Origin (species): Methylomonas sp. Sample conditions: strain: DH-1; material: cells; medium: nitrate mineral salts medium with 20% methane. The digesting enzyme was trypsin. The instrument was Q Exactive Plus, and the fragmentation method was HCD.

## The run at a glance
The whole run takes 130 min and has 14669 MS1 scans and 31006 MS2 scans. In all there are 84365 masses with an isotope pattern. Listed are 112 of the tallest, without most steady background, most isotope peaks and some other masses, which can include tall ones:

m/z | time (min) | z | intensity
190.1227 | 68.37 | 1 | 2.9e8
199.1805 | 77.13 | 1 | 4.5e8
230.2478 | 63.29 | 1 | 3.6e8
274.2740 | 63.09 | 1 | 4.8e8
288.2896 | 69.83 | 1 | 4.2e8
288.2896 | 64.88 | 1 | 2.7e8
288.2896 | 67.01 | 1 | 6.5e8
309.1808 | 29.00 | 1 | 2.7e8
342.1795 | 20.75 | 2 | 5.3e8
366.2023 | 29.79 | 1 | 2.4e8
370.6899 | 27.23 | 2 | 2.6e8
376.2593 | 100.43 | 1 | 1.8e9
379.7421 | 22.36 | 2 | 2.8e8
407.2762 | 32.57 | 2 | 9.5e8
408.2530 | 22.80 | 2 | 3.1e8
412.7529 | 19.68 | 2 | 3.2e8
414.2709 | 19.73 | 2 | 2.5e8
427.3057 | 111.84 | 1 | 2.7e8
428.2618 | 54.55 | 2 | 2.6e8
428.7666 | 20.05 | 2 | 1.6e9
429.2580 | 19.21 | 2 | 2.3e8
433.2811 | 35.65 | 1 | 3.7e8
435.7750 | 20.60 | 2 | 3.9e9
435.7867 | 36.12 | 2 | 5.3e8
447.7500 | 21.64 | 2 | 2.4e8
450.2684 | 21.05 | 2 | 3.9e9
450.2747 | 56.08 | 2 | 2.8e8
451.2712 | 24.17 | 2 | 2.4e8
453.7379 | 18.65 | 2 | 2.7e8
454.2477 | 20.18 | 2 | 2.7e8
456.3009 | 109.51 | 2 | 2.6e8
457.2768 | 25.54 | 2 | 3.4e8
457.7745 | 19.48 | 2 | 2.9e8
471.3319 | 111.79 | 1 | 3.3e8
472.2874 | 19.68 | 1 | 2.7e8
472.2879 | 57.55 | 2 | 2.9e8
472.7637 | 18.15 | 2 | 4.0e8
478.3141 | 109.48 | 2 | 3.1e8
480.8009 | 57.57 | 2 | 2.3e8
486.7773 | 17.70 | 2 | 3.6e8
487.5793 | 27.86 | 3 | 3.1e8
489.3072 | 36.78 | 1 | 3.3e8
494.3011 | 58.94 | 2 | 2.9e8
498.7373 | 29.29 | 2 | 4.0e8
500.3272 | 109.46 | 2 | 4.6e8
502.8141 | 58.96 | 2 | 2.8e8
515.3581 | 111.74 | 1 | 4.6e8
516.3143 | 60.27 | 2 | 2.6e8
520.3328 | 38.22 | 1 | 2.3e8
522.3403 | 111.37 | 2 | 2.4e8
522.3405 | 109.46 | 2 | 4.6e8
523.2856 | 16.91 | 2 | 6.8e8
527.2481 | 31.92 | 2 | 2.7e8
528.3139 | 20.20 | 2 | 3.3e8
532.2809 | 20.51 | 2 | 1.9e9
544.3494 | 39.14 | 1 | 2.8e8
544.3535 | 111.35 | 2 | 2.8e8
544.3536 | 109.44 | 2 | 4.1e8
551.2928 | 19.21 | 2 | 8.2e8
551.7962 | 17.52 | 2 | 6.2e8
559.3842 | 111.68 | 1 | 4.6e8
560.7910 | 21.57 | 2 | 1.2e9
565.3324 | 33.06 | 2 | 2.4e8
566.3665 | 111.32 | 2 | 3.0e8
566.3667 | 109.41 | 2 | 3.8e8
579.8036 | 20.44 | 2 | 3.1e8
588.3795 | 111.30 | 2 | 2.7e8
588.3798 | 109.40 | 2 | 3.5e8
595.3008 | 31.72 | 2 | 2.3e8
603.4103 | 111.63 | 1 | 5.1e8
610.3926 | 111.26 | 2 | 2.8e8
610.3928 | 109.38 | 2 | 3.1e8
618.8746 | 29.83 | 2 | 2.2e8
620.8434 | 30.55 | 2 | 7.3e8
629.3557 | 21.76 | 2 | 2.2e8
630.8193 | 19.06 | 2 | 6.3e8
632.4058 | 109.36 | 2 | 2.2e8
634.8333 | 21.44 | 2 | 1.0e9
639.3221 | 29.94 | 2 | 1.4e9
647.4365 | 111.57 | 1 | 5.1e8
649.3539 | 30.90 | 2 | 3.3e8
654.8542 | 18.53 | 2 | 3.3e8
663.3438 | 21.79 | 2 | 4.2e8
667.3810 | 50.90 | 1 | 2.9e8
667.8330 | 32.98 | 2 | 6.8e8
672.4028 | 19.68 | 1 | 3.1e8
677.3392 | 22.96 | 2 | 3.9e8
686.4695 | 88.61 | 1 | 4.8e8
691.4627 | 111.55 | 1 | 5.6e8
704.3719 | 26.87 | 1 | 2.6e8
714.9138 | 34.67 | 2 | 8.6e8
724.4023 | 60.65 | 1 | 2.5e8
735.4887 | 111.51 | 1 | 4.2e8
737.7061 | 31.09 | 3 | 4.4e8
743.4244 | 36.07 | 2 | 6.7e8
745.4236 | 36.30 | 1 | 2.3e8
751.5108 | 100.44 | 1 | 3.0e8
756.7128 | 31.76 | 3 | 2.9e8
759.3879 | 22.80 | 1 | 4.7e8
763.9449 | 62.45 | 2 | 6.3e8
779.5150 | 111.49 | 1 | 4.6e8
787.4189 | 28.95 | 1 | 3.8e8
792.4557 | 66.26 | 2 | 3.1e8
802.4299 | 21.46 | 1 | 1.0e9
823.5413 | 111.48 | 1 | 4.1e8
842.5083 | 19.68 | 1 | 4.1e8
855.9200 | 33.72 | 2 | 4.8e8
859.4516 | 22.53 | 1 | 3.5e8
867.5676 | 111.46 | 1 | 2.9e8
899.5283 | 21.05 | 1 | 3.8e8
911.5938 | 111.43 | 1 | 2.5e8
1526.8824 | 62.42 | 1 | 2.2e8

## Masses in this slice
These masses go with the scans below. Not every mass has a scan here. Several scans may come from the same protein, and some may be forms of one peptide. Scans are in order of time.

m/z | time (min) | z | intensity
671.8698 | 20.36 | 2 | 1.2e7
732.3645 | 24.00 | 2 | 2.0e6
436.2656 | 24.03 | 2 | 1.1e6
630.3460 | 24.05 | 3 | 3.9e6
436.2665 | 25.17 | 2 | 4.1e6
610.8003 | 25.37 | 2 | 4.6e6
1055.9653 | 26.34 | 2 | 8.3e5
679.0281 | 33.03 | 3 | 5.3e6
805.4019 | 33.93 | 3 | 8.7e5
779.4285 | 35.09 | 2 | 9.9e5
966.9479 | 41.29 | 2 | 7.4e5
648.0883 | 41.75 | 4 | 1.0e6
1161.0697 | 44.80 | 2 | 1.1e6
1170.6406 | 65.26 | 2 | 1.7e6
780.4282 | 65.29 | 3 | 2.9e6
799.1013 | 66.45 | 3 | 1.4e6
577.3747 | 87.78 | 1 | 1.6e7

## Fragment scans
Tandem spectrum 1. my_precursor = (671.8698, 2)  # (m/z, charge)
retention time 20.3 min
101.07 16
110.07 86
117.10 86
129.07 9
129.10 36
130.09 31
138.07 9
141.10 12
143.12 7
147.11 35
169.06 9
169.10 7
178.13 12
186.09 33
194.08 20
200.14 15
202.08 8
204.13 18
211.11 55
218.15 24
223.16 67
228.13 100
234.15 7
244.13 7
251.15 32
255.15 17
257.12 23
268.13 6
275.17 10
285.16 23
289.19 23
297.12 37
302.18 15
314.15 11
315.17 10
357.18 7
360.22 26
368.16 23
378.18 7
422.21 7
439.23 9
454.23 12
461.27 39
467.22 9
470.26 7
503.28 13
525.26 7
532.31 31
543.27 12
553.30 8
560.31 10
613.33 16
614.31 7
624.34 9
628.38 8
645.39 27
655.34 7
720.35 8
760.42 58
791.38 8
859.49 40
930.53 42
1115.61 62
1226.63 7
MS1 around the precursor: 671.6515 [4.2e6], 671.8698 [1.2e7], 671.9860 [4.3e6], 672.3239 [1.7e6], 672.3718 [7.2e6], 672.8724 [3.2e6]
Assigned peaks: 147.11 [y1]; 218.15 [y2]; 289.19 [y3]; 360.22 [y4]; 461.27 [y5]; 532.31 [y6]; 645.39 [y7]; 760.42 [y8]; 859.49 [y9]; 930.53 [y10]; 1115.61 [y12]; 228.13 [b2]; 285.16 [b3]; 129.10 [y1-H2O]; 130.09 [y1-NH3]; 1226.63 [y13-NH3]; 613.33 [y13-H2O++]; 211.11 [b2-NH3]; 268.13 [b3-NH3]; 467.22 [b5-NH3]; 200.14 [a2]; 186.09 [QG internal]; 244.13 [ATA internal]; 257.12 [GQA internal]; 314.15 [QGQ internal]; 315.17 [ATAA internal]; 101.07 [Imm-Q]
Rank 1: VQGQAVDLATAAAK
Confidence: 99%
Source protein: Formylmethanofuran dehydrogenase subunit B (A1356_06685, A0AA91DFP0, Methylomonas koyamae)

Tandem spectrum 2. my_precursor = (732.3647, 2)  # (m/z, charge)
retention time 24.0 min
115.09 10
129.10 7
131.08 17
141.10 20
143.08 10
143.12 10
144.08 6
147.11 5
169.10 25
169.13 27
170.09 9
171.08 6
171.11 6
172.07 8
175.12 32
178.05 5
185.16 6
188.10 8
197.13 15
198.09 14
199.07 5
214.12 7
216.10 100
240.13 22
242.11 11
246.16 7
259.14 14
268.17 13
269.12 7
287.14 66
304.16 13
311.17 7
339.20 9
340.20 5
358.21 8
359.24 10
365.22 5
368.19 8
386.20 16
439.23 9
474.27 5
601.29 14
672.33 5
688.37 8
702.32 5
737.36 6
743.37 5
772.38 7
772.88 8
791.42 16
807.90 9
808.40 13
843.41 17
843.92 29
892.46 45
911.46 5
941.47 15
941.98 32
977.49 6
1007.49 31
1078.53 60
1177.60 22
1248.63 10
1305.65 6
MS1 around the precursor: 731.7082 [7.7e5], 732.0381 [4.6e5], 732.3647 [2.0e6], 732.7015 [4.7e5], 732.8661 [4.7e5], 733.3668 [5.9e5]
Assigned peaks: 175.12 [y1]; 246.16 [y2]; 359.24 [y3]; 791.42 [y7]; 892.46 [y8]; 1007.49 [y9]; 1078.53 [y10]; 1177.60 [y11]; 1248.63 [y12]; 1305.65 [y13]; 216.10 [b2]; 287.14 [b3]; 386.20 [b4]; 198.09 [b2-H2O]; 269.12 [b3-H2O]; 368.19 [b4-H2O]; 439.23 [b5-H2O]; 131.08 [a1]; 188.10 [a2]; 259.14 [a3]; 358.21 [a4]; 143.12 [AV-CO internal]; 144.08 [GN-CO internal]; 171.11 [AV internal]; 172.07 [GN internal]
Rank 1: [Carbamidomethyl]-TGAVADTGNFNIAR
Confidence: 75%
Source protein: Formylmethanofuran dehydrogenase subunit B (A1356_06685, A0AA91DFP0, Methylomonas koyamae), if the peptide is right

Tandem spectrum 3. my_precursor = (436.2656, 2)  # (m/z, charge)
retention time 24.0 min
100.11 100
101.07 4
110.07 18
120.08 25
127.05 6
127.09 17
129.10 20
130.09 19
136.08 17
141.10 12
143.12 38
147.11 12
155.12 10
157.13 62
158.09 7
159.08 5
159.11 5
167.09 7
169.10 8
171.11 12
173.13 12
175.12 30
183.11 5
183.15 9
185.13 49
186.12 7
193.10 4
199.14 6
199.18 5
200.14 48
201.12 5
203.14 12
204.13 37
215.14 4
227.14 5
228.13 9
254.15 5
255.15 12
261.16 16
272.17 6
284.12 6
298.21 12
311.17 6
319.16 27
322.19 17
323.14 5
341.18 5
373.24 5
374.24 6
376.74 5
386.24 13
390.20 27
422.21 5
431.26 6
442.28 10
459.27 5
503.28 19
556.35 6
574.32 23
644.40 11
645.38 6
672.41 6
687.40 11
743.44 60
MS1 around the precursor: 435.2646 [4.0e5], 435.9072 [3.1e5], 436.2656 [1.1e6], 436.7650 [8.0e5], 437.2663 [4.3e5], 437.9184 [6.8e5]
Assigned peaks: 147.11 [y1]; 319.16 [y2]; 390.20 [y3]; 503.28 [y4]; 574.32 [y5]; 687.40 [y6]; 185.13 [b2]; 298.21 [b3]; 129.10 [y1-H2O]; 130.09 [y1-NH3]; 157.13 [a2]
Rank 1: ALLALAD[Carbamidomethyl]K
Confidence: 75%
Source protein: Formylmethanofuran dehydrogenase subunit B (A1356_06685, A0AA91DFP0, Methylomonas koyamae), if the peptide is right

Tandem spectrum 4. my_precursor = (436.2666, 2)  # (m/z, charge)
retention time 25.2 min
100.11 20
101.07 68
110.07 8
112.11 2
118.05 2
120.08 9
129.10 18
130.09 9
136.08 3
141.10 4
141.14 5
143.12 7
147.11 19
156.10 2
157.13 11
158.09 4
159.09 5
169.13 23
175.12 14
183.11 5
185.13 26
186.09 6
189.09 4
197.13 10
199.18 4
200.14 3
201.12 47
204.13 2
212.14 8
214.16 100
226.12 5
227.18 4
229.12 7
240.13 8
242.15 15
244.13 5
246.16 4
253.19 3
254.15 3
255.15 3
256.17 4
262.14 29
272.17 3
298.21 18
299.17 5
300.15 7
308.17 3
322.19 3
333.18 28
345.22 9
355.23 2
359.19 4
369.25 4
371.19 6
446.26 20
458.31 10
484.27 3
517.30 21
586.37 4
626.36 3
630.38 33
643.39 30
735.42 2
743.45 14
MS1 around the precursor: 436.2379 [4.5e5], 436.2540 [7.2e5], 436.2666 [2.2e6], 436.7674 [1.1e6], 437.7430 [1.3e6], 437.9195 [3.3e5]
Assigned peaks: 147.11 [y1]; 262.14 [y2]; 333.18 [y3]; 446.26 [y4]; 517.30 [y5]; 630.38 [y6]; 242.15 [b2]; 355.23 [b3]; 129.10 [y1-H2O]; 130.09 [y1-NH3]; 244.13 [y2-H2O]; 101.07 [a1]; 214.16 [a2]; 157.13 [LA-CO internal]; 185.13 [LA internal]; 199.18 [LL-CO internal]; 227.18 [LL internal]; 256.17 [ALA internal]; 298.21 [LLA internal]; 300.15 [LAD internal]; 369.25 [LALA internal]; 371.19 [ALAD internal]
Rank 1: [Carbamidomethyl]-ALLALADK
Confidence: 70%
Source protein: Formylmethanofuran dehydrogenase subunit B (A1356_06685, A0AA91DFP0, Methylomonas koyamae), if the peptide is right

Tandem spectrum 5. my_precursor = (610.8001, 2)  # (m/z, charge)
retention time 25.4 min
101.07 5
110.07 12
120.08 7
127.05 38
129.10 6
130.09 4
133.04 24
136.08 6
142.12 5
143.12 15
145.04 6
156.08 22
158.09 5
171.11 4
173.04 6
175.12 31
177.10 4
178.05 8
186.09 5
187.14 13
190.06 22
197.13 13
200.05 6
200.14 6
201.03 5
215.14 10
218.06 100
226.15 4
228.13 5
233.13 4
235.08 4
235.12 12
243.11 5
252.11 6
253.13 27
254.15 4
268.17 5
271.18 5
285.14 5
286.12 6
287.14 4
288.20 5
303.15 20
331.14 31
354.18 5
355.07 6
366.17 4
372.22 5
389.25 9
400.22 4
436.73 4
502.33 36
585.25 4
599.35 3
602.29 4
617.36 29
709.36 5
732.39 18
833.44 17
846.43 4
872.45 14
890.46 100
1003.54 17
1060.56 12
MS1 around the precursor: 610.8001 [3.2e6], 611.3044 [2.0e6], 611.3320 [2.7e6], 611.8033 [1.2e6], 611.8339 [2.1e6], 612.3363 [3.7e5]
Assigned peaks: 175.12 [y1]; 288.20 [y2]; 389.25 [y3]; 502.33 [y4]; 617.36 [y5]; 732.39 [y6]; 833.44 [y7]; 890.46 [y8]; 1003.54 [y9]; 1060.56 [y10]; 218.06 [b2]; 331.14 [b3]; 158.09 [y1-NH3]; 271.18 [y2-NH3]; 372.22 [y3-NH3]; 599.35 [y5-H2O]; 872.45 [y8-H2O]; 436.73 [y8-H2O++]; 200.05 [b2-H2O]; 133.04 [a1]; 190.06 [a2]; 303.15 [a3]; 602.29 [precursor-NH3++]; 143.12 [GI-CO internal]; 171.11 [GI internal]; 187.14 [LT-CO internal]; 197.13 [LT-H2O internal]; 215.14 [LT internal]; 228.13 [GIG internal]
Rank 1: C[Carbamidomethyl]GIGTDDLTIR
Confidence: 99%
Source protein: Formylmethanofuran dehydrogenase subunit B (A1356_06685, A0AA91DFP0, Methylomonas koyamae)

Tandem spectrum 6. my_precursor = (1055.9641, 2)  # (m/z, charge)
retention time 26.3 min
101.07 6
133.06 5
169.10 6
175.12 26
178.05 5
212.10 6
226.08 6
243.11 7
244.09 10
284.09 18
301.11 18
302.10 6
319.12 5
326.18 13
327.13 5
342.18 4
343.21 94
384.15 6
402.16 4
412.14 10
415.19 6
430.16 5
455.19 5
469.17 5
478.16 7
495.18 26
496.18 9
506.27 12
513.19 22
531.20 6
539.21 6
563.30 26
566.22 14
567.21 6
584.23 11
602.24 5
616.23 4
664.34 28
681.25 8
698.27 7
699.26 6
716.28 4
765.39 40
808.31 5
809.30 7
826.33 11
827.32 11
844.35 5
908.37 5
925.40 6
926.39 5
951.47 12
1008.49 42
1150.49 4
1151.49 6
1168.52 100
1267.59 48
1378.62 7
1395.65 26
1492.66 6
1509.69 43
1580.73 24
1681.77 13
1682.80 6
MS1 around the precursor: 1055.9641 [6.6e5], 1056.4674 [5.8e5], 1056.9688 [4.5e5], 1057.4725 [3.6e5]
Assigned peaks: 175.12 [y1]; 343.21 [y3]; 506.27 [y4]; 563.30 [y5]; 664.34 [y6]; 765.39 [y7]; 951.47 [y8]; 1008.49 [y9]; 1168.52 [y10]; 1267.59 [y11]; 1395.65 [y12]; 1509.69 [y13]; 1580.73 [y14]; 1681.77 [y15]; 302.10 [b3]; 430.16 [b4]; 531.20 [b5]; 602.24 [b6]; 716.28 [b7]; 844.35 [b8]; 326.18 [y3-NH3]; 1151.49 [y10-NH3]; 1378.62 [y12-NH3]; 1492.66 [y13-NH3]; 284.09 [b3-H2O]; 412.14 [b4-H2O]; 513.19 [b5-H2O]; 584.23 [b6-H2O]; 698.27 [b7-H2O]; 699.26 [b7-NH3]; 826.33 [b8-H2O]; 827.32 [b8-NH3]; 925.40 [b9-H2O]; 926.39 [b9-NH3]; 402.16 [a4]; 169.10 [PA internal]; 243.11 [NQ internal]; 244.09 [DQ internal]; 301.11 [GDQ internal]; 342.18 [NQV internal]; 415.19 [QTAN internal]; 101.07 [Imm-Q]
Rank 1: EGDQTANQVC[Carbamidomethyl]GWTTGYPAR
Confidence: 99%
Source protein: Formylmethanofuran dehydrogenase subunit B (A1356_06685, A0AA91DFP0, Methylomonas koyamae)

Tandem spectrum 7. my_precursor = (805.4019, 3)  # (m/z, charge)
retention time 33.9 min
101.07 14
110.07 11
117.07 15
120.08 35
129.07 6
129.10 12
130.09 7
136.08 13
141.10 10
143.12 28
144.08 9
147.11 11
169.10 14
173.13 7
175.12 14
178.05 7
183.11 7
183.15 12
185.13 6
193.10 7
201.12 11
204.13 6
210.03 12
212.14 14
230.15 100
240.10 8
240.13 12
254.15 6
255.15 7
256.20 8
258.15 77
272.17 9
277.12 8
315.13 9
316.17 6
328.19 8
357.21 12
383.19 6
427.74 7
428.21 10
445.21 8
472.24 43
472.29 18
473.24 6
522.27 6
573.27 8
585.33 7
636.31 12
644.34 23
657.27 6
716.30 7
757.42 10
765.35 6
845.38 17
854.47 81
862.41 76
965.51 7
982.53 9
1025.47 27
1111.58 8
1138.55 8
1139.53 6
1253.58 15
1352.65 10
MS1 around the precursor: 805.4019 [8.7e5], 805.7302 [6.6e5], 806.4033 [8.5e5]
Assigned peaks: 175.12 [y1]; 272.17 [y2]; 472.29 [y4]; 644.34 [y6]; 757.42 [y7]; 854.47 [y8]; 427.74 [y8++]; 982.53 [y9]; 1111.58 [y10]; 201.12 [b2]; 255.15 [y2-NH3]; 965.51 [y9-NH3]; 183.11 [b2-H2O]; 254.15 [b3-H2O]; 657.27 [b7-NH3]; 1138.55 [b12-H2O]; 1139.53 [b12-NH3]; 173.13 [a2]; 316.17 [PAF internal]; 383.19 [PIGD internal]; 445.21 [PAFE internal]; 573.27 [PAFEQ internal]; 101.07 [Imm-Q]; 120.08 [Imm-F]
Rank 1: VTANGC[Carbamidomethyl]AVNTPAFEQPIGDLSPR
Confidence: 90%
Source protein: Formylmethanofuran dehydrogenase subunit B (A1356_06685, A0AA91DFP0, Methylomonas koyamae)

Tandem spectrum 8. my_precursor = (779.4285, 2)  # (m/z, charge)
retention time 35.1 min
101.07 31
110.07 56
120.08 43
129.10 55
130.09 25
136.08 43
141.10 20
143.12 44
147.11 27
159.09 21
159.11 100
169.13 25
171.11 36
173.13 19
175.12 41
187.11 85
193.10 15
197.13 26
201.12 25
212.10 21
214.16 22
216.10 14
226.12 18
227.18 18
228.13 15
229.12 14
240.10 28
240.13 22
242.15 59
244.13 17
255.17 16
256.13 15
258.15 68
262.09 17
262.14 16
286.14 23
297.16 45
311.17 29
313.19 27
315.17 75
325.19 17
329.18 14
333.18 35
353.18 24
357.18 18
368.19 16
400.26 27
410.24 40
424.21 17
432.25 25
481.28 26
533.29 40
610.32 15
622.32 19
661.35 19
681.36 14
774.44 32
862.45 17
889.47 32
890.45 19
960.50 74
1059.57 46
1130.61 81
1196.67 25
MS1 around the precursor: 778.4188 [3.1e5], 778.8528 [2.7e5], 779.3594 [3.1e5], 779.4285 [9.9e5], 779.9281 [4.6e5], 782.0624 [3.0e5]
Assigned peaks: 147.11 [y1]; 262.14 [y2]; 333.18 [y3]; 432.25 [y4]; 533.29 [y5]; 661.35 [y6]; 774.44 [y7]; 889.47 [y8]; 960.50 [y9]; 1059.57 [y10]; 1130.61 [y11]; 187.11 [b2]; 258.15 [b3]; 315.17 [b4]; 129.10 [y1-H2O]; 130.09 [y1-NH3]; 244.13 [y2-H2O]; 240.13 [b3-H2O]; 297.16 [b4-H2O]; 410.24 [b5-H2O]; 481.28 [b6-H2O]; 159.11 [a2]; 143.12 [VA-CO internal]; 171.11 [VA internal]; 173.13 [TV-CO internal]; 201.12 [TV internal]; 214.16 [LQ-CO internal]; 228.13 [VAG internal]; 229.12 [DL internal]; 242.15 [LQ internal]; 286.14 [VAD internal]; 311.17 [QTV-H2O internal]; 313.19 [AGIA internal]; 329.18 [QTV internal]; 357.18 [DLQ internal]; 101.07 [Imm-Q]
Rank 1: SVAGIAVADLQTVADK
Confidence: 99%
Source protein: Formylmethanofuran dehydrogenase subunit B (A1356_06685, A0AA91DFP0, Methylomonas koyamae)

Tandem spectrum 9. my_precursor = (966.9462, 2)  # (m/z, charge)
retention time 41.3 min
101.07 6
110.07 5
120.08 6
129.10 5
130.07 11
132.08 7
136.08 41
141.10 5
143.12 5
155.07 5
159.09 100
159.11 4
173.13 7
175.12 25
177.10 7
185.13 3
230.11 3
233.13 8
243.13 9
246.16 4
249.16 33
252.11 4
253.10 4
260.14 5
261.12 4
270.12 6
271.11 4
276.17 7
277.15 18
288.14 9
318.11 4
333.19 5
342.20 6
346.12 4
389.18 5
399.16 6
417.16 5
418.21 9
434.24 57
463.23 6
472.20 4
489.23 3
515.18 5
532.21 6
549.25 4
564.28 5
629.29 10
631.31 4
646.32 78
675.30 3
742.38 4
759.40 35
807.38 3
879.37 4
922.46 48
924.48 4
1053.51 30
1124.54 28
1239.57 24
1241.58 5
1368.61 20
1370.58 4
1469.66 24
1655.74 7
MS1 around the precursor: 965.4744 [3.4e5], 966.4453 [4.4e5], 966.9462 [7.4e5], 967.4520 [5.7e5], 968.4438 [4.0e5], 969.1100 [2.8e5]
Assigned peaks: 175.12 [y1]; 246.16 [y2]; 333.19 [y3]; 434.24 [y4]; 646.32 [y6]; 759.40 [y7]; 922.46 [y8]; 1053.51 [y9]; 1124.54 [y10]; 1239.57 [y11]; 1368.61 [y12]; 1469.66 [y13]; 1655.74 [y14]; 277.15 [b2]; 463.23 [b3]; 564.28 [b4]; 629.29 [y6-NH3]; 742.38 [y7-NH3]; 249.16 [a2]; 260.14 [WT-CO internal]; 270.12 [WT-H2O internal]; 288.14 [WT internal]; 318.11 [DAM internal]; 346.12 [TED internal]; 417.16 [TEDA internal]; 472.20 [PDTSA internal]; 532.21 [WTED internal]; 136.08 [Imm-Y]; 159.09 [Imm-W]
Rank 1: YLWTEDAMYLPDTSAR at M+1
Confidence: 99%
Source protein: Formylmethanofuran dehydrogenase subunit B (A1356_06685, A0AA91DFP0, Methylomonas koyamae)

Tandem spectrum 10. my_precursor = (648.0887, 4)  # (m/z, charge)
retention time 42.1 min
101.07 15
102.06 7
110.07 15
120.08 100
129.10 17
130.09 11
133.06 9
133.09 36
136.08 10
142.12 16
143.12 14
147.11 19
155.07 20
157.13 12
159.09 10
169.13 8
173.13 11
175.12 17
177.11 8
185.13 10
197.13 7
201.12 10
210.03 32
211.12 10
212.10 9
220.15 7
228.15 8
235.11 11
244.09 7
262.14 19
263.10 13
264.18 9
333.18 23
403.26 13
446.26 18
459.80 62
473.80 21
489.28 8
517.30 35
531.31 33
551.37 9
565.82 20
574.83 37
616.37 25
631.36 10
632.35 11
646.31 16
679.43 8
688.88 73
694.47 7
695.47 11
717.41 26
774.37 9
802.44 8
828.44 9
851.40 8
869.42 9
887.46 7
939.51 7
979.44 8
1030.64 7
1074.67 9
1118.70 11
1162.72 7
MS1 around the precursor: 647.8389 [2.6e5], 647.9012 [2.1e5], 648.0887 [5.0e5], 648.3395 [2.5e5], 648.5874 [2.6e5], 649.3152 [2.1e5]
Assigned peaks: nothing assigned
Rank 1: not identified

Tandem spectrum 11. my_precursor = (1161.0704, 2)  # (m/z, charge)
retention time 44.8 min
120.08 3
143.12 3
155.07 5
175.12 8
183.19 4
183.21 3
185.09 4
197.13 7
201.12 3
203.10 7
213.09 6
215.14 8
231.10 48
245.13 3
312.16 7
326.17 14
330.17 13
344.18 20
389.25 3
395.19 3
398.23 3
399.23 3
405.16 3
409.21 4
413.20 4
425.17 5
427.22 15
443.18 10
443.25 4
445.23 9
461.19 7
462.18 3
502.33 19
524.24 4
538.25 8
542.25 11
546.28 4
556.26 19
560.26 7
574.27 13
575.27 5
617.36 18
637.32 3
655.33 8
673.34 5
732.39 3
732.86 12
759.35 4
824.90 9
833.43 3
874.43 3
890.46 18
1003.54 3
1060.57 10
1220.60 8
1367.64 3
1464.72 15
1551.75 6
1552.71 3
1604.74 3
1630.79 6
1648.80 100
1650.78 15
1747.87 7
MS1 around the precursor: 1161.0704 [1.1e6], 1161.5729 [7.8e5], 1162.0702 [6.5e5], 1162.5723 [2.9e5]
Compared with scan 5, the neutral mass is about 1100.54 Da heavier. Shared peaks include that scan's y3, y4, y5, y6, y7, y8, y9 and y10.
Assigned peaks: 175.12 [y1]; 389.25 [y3]; 502.33 [y4]; 617.36 [y5]; 732.39 [y6]; 833.43 [y7]; 890.46 [y8]; 1003.54 [y9]; 1060.57 [y10]; 1220.60 [y11]; 1464.72 [y13]; 732.86 [y13++]; 1551.75 [y14]; 1648.80 [y15]; 824.90 [y15++]; 1747.87 [y16]; 874.43 [y16++]; 231.10 [b2]; 344.18 [b3]; 445.23 [b4]; 574.27 [b5]; 673.34 [b6]; 1630.79 [y15-H2O]; 213.09 [b2-H2O]; 326.17 [b3-H2O]; 427.22 [b4-H2O]; 556.26 [b5-H2O]; 655.33 [b6-H2O]; 203.10 [a2]; 546.28 [a5]; 185.09 [PS internal]; 197.13 [VP internal]; 215.14 [IT internal]; 245.13 [PF internal]; 312.16 [TEV-H2O internal]; 330.17 [TEV internal]; 405.16 [PFC[Carbamidomethyl] internal]; 413.20 [EVPS internal]; 443.25 [ITEV internal]; 575.27 [PFC[Carbamidomethyl]GI internal]; 120.08 [Imm-F]
Rank 1: TEITEVPSPFC[Carbamidomethyl]GIGTDDLTIR
Confidence: 99%
Source protein: Formylmethanofuran dehydrogenase subunit B (A1356_06685, A0AA91DFP0, Methylomonas koyamae)

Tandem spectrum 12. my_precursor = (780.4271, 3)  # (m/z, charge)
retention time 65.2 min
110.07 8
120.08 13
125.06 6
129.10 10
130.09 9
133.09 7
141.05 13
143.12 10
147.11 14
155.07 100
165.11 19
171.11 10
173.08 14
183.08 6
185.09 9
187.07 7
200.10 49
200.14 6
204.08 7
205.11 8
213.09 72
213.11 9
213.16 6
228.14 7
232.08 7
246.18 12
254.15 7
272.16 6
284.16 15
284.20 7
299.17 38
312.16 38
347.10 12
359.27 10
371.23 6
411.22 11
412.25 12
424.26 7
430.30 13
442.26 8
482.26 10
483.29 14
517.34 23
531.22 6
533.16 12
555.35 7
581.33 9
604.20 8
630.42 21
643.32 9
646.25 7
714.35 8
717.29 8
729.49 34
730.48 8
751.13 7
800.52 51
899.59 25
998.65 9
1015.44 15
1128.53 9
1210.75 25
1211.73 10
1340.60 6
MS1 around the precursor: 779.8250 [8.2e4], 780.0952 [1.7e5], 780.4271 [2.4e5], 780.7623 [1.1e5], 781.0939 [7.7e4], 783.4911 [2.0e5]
Assigned peaks: 147.11 [y1]; 246.18 [y2]; 359.27 [y3]; 430.30 [y4]; 517.34 [y5]; 630.42 [y6]; 729.49 [y7]; 800.52 [y8]; 899.59 [y9]; 998.65 [y10]; 1210.75 [y12]; 200.10 [b2]; 299.17 [b3]; 412.25 [b4]; 483.29 [b5]; 643.32 [b6]; 714.35 [b7]; 1015.44 [b10]; 1128.53 [b11]; 1340.60 [b13]; 129.10 [y1-H2O]; 130.09 [y1-NH3]; 183.08 [b2-NH3]; 143.12 [VA-CO internal]; 171.11 [VA internal]; 185.09 [PD-CO internal]; 187.07 [AD internal]; 200.14 [QV-CO internal]; 204.08 [AC[Carbamidomethyl]-CO internal]; 213.09 [PD internal]; 213.16 [VL internal]; 228.14 [QV internal]; 232.08 [AC[Carbamidomethyl] internal]; 254.15 [LSA-H2O internal]; 272.16 [LSA internal]; 284.20 [VLA internal]; 312.16 [PDV internal]; 347.10 [C[Carbamidomethyl]AD internal]; 371.23 [AVLS internal]; 411.22 [PDVV internal]; 482.26 [PDVVA internal]; 581.33 [PDVVAV internal]
Rank 1: AQVLAC[Carbamidomethyl]ADADLPDVVAVLSALVK at M+1
Confidence: 99%
Source protein: Formylmethanofuran dehydrogenase subunit B (A1356_06685, A0AA91DFP0, Methylomonas koyamae)

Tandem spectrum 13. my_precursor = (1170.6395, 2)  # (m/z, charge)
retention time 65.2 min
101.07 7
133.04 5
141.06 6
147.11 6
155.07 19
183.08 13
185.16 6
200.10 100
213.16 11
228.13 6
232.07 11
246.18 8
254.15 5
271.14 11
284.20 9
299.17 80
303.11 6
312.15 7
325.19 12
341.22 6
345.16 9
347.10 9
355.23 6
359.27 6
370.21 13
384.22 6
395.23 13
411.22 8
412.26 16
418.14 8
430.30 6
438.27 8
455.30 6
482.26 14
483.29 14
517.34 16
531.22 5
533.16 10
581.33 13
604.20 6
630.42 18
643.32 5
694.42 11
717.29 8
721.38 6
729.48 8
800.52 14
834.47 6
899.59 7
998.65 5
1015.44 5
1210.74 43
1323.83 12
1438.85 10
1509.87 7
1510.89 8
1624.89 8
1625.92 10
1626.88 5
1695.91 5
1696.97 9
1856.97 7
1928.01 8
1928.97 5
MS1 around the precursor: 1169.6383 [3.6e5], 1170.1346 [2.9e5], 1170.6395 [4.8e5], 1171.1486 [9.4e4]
Assigned peaks: 147.11 [y1]; 246.18 [y2]; 359.27 [y3]; 430.30 [y4]; 517.34 [y5]; 630.42 [y6]; 729.48 [y7]; 800.52 [y8]; 899.59 [y9]; 998.65 [y10]; 1210.74 [y12]; 1323.83 [y13]; 1438.85 [y14]; 1509.87 [y15]; 200.10 [b2]; 299.17 [b3]; 412.26 [b4]; 483.29 [b5]; 643.32 [b6]; 1015.44 [b10]; 183.08 [b2-NH3]; 395.23 [b4-NH3]; 185.16 [VL-CO internal]; 213.16 [VL internal]; 228.13 [QV internal]; 232.07 [AC[Carbamidomethyl] internal]; 284.20 [VLA internal]; 303.11 [AC[Carbamidomethyl]A internal]; 312.15 [PDV internal]; 341.22 [QVL internal]; 345.16 [LAC[Carbamidomethyl] internal]; 347.10 [C[Carbamidomethyl]AD internal]; 411.22 [PDVV internal]; 418.14 [AC[Carbamidomethyl]AD internal]; 482.26 [PDVVA internal]; 581.33 [PDVVAV internal]; 101.07 [Imm-Q]; 133.04 [Imm-C(cam)]; 1510.89 [y15 isotope]
Rank 1: AQVLAC[Carbamidomethyl]ADADLPDVVAVLSALVK at M+2
Confidence: 99%
Source protein: Formylmethanofuran dehydrogenase subunit B (A1356_06685, A0AA91DFP0, Methylomonas koyamae)

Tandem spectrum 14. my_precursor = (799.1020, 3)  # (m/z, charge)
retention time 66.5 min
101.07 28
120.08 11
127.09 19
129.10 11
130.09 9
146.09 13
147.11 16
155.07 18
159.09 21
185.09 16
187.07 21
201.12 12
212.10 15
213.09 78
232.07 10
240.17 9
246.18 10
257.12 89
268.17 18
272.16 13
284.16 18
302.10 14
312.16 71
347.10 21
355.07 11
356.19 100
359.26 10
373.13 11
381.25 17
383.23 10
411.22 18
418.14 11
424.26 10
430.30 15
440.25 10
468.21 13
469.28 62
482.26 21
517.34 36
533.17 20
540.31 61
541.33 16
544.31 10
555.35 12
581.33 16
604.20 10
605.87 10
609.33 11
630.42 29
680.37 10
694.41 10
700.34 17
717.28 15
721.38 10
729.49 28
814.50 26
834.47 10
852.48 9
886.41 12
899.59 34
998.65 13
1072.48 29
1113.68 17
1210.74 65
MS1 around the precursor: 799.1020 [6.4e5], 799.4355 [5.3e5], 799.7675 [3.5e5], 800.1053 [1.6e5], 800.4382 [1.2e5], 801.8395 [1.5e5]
Assigned peaks: 147.11 [y1]; 246.18 [y2]; 359.26 [y3]; 430.30 [y4]; 517.34 [y5]; 630.42 [y6]; 729.49 [y7]; 899.59 [y9]; 998.65 [y10]; 1113.68 [y11]; 1210.74 [y12]; 605.87 [y12++]; 257.12 [b2]; 356.19 [b3]; 469.28 [b4]; 540.31 [b5]; 700.34 [b6]; 886.41 [b8]; 1072.48 [b10]; 129.10 [y1-H2O]; 130.09 [y1-NH3]; 101.07 [a1]; 185.09 [PD-CO internal]; 187.07 [AD internal]; 201.12 [LS internal]; 213.09 [PD internal]; 232.07 [AC[Carbamidomethyl] internal]; 272.16 [LSA internal]; 302.10 [DAD internal]; 312.16 [PDV internal]; 347.10 [C[Carbamidomethyl]AD internal]; 373.13 [ADAD internal]; 411.22 [PDVV internal]; 418.14 [AC[Carbamidomethyl]AD internal]; 482.26 [PDVVA internal]
Rank 1: [Carbamidomethyl]-AQVLAC[Carbamidomethyl]ADADLPDVVAVLSALVK
Confidence: 75%
Source protein: Formylmethanofuran dehydrogenase subunit B (A1356_06685, A0AA91DFP0, Methylomonas koyamae), if the peptide is right

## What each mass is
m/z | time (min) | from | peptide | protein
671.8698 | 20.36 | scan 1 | VQGQAVDLATAAAK | Formylmethanofuran dehydrogenase subunit B (A0AA91DFP0)
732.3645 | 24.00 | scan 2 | [Carbamidomethyl]-TGAVADTGNFNIAR (uncertain) | Formylmethanofuran dehydrogenase subunit B (A0AA91DFP0), if the peptide is right
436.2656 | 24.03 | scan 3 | ALLALAD[Carbamidomethyl]K (uncertain) | Formylmethanofuran dehydrogenase subunit B (A0AA91DFP0), if the peptide is right
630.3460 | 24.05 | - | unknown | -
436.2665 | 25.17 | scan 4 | [Carbamidomethyl]-ALLALADK (uncertain) | Formylmethanofuran dehydrogenase subunit B (A0AA91DFP0), if the peptide is right
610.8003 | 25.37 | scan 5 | C[Carbamidomethyl]GIGTDDLTIR | Formylmethanofuran dehydrogenase subunit B (A0AA91DFP0)
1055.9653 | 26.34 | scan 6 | EGDQTANQVC[Carbamidomethyl]GWTTGYPAR | Formylmethanofuran dehydrogenase subunit B (A0AA91DFP0)
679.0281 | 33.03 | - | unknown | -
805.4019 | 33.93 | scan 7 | VTANGC[Carbamidomethyl]AVNTPAFEQPIGDLSPR | Formylmethanofuran dehydrogenase subunit B (A0AA91DFP0)
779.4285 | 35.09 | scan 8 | SVAGIAVADLQTVADK | Formylmethanofuran dehydrogenase subunit B (A0AA91DFP0)
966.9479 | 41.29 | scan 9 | YLWTEDAMYLPDTSAR at M+1 | Formylmethanofuran dehydrogenase subunit B (A0AA91DFP0)
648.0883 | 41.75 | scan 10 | unknown | -
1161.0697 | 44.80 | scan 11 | TEITEVPSPFC[Carbamidomethyl]GIGTDDLTIR | Formylmethanofuran dehydrogenase subunit B (A0AA91DFP0)
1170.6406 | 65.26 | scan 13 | AQVLAC[Carbamidomethyl]ADADLPDVVAVLSALVK at M+2 | Formylmethanofuran dehydrogenase subunit B (A0AA91DFP0)
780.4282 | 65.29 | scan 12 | AQVLAC[Carbamidomethyl]ADADLPDVVAVLSALVK at M+1 | Formylmethanofuran dehydrogenase subunit B (A0AA91DFP0)
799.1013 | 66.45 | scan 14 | [Carbamidomethyl]-AQVLAC[Carbamidomethyl]ADADLPDVVAVLSALVK (uncertain) | Formylmethanofuran dehydrogenase subunit B (A0AA91DFP0), if the peptide is right
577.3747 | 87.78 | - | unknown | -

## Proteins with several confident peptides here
- Scans 1, 5, 6, 7, 8, 9, 11, 12 and 13: 8 peptides of Formylmethanofuran dehydrogenase subunit B (A1356_06685, A0AA91DFP0, Methylomonas koyamae). These scans cover residues 2-22, 30-66, 156-171, 193-215, 223-238 and 289-307 of its 419 residues. Scans 2, 3, 4 and 14 may belong here too.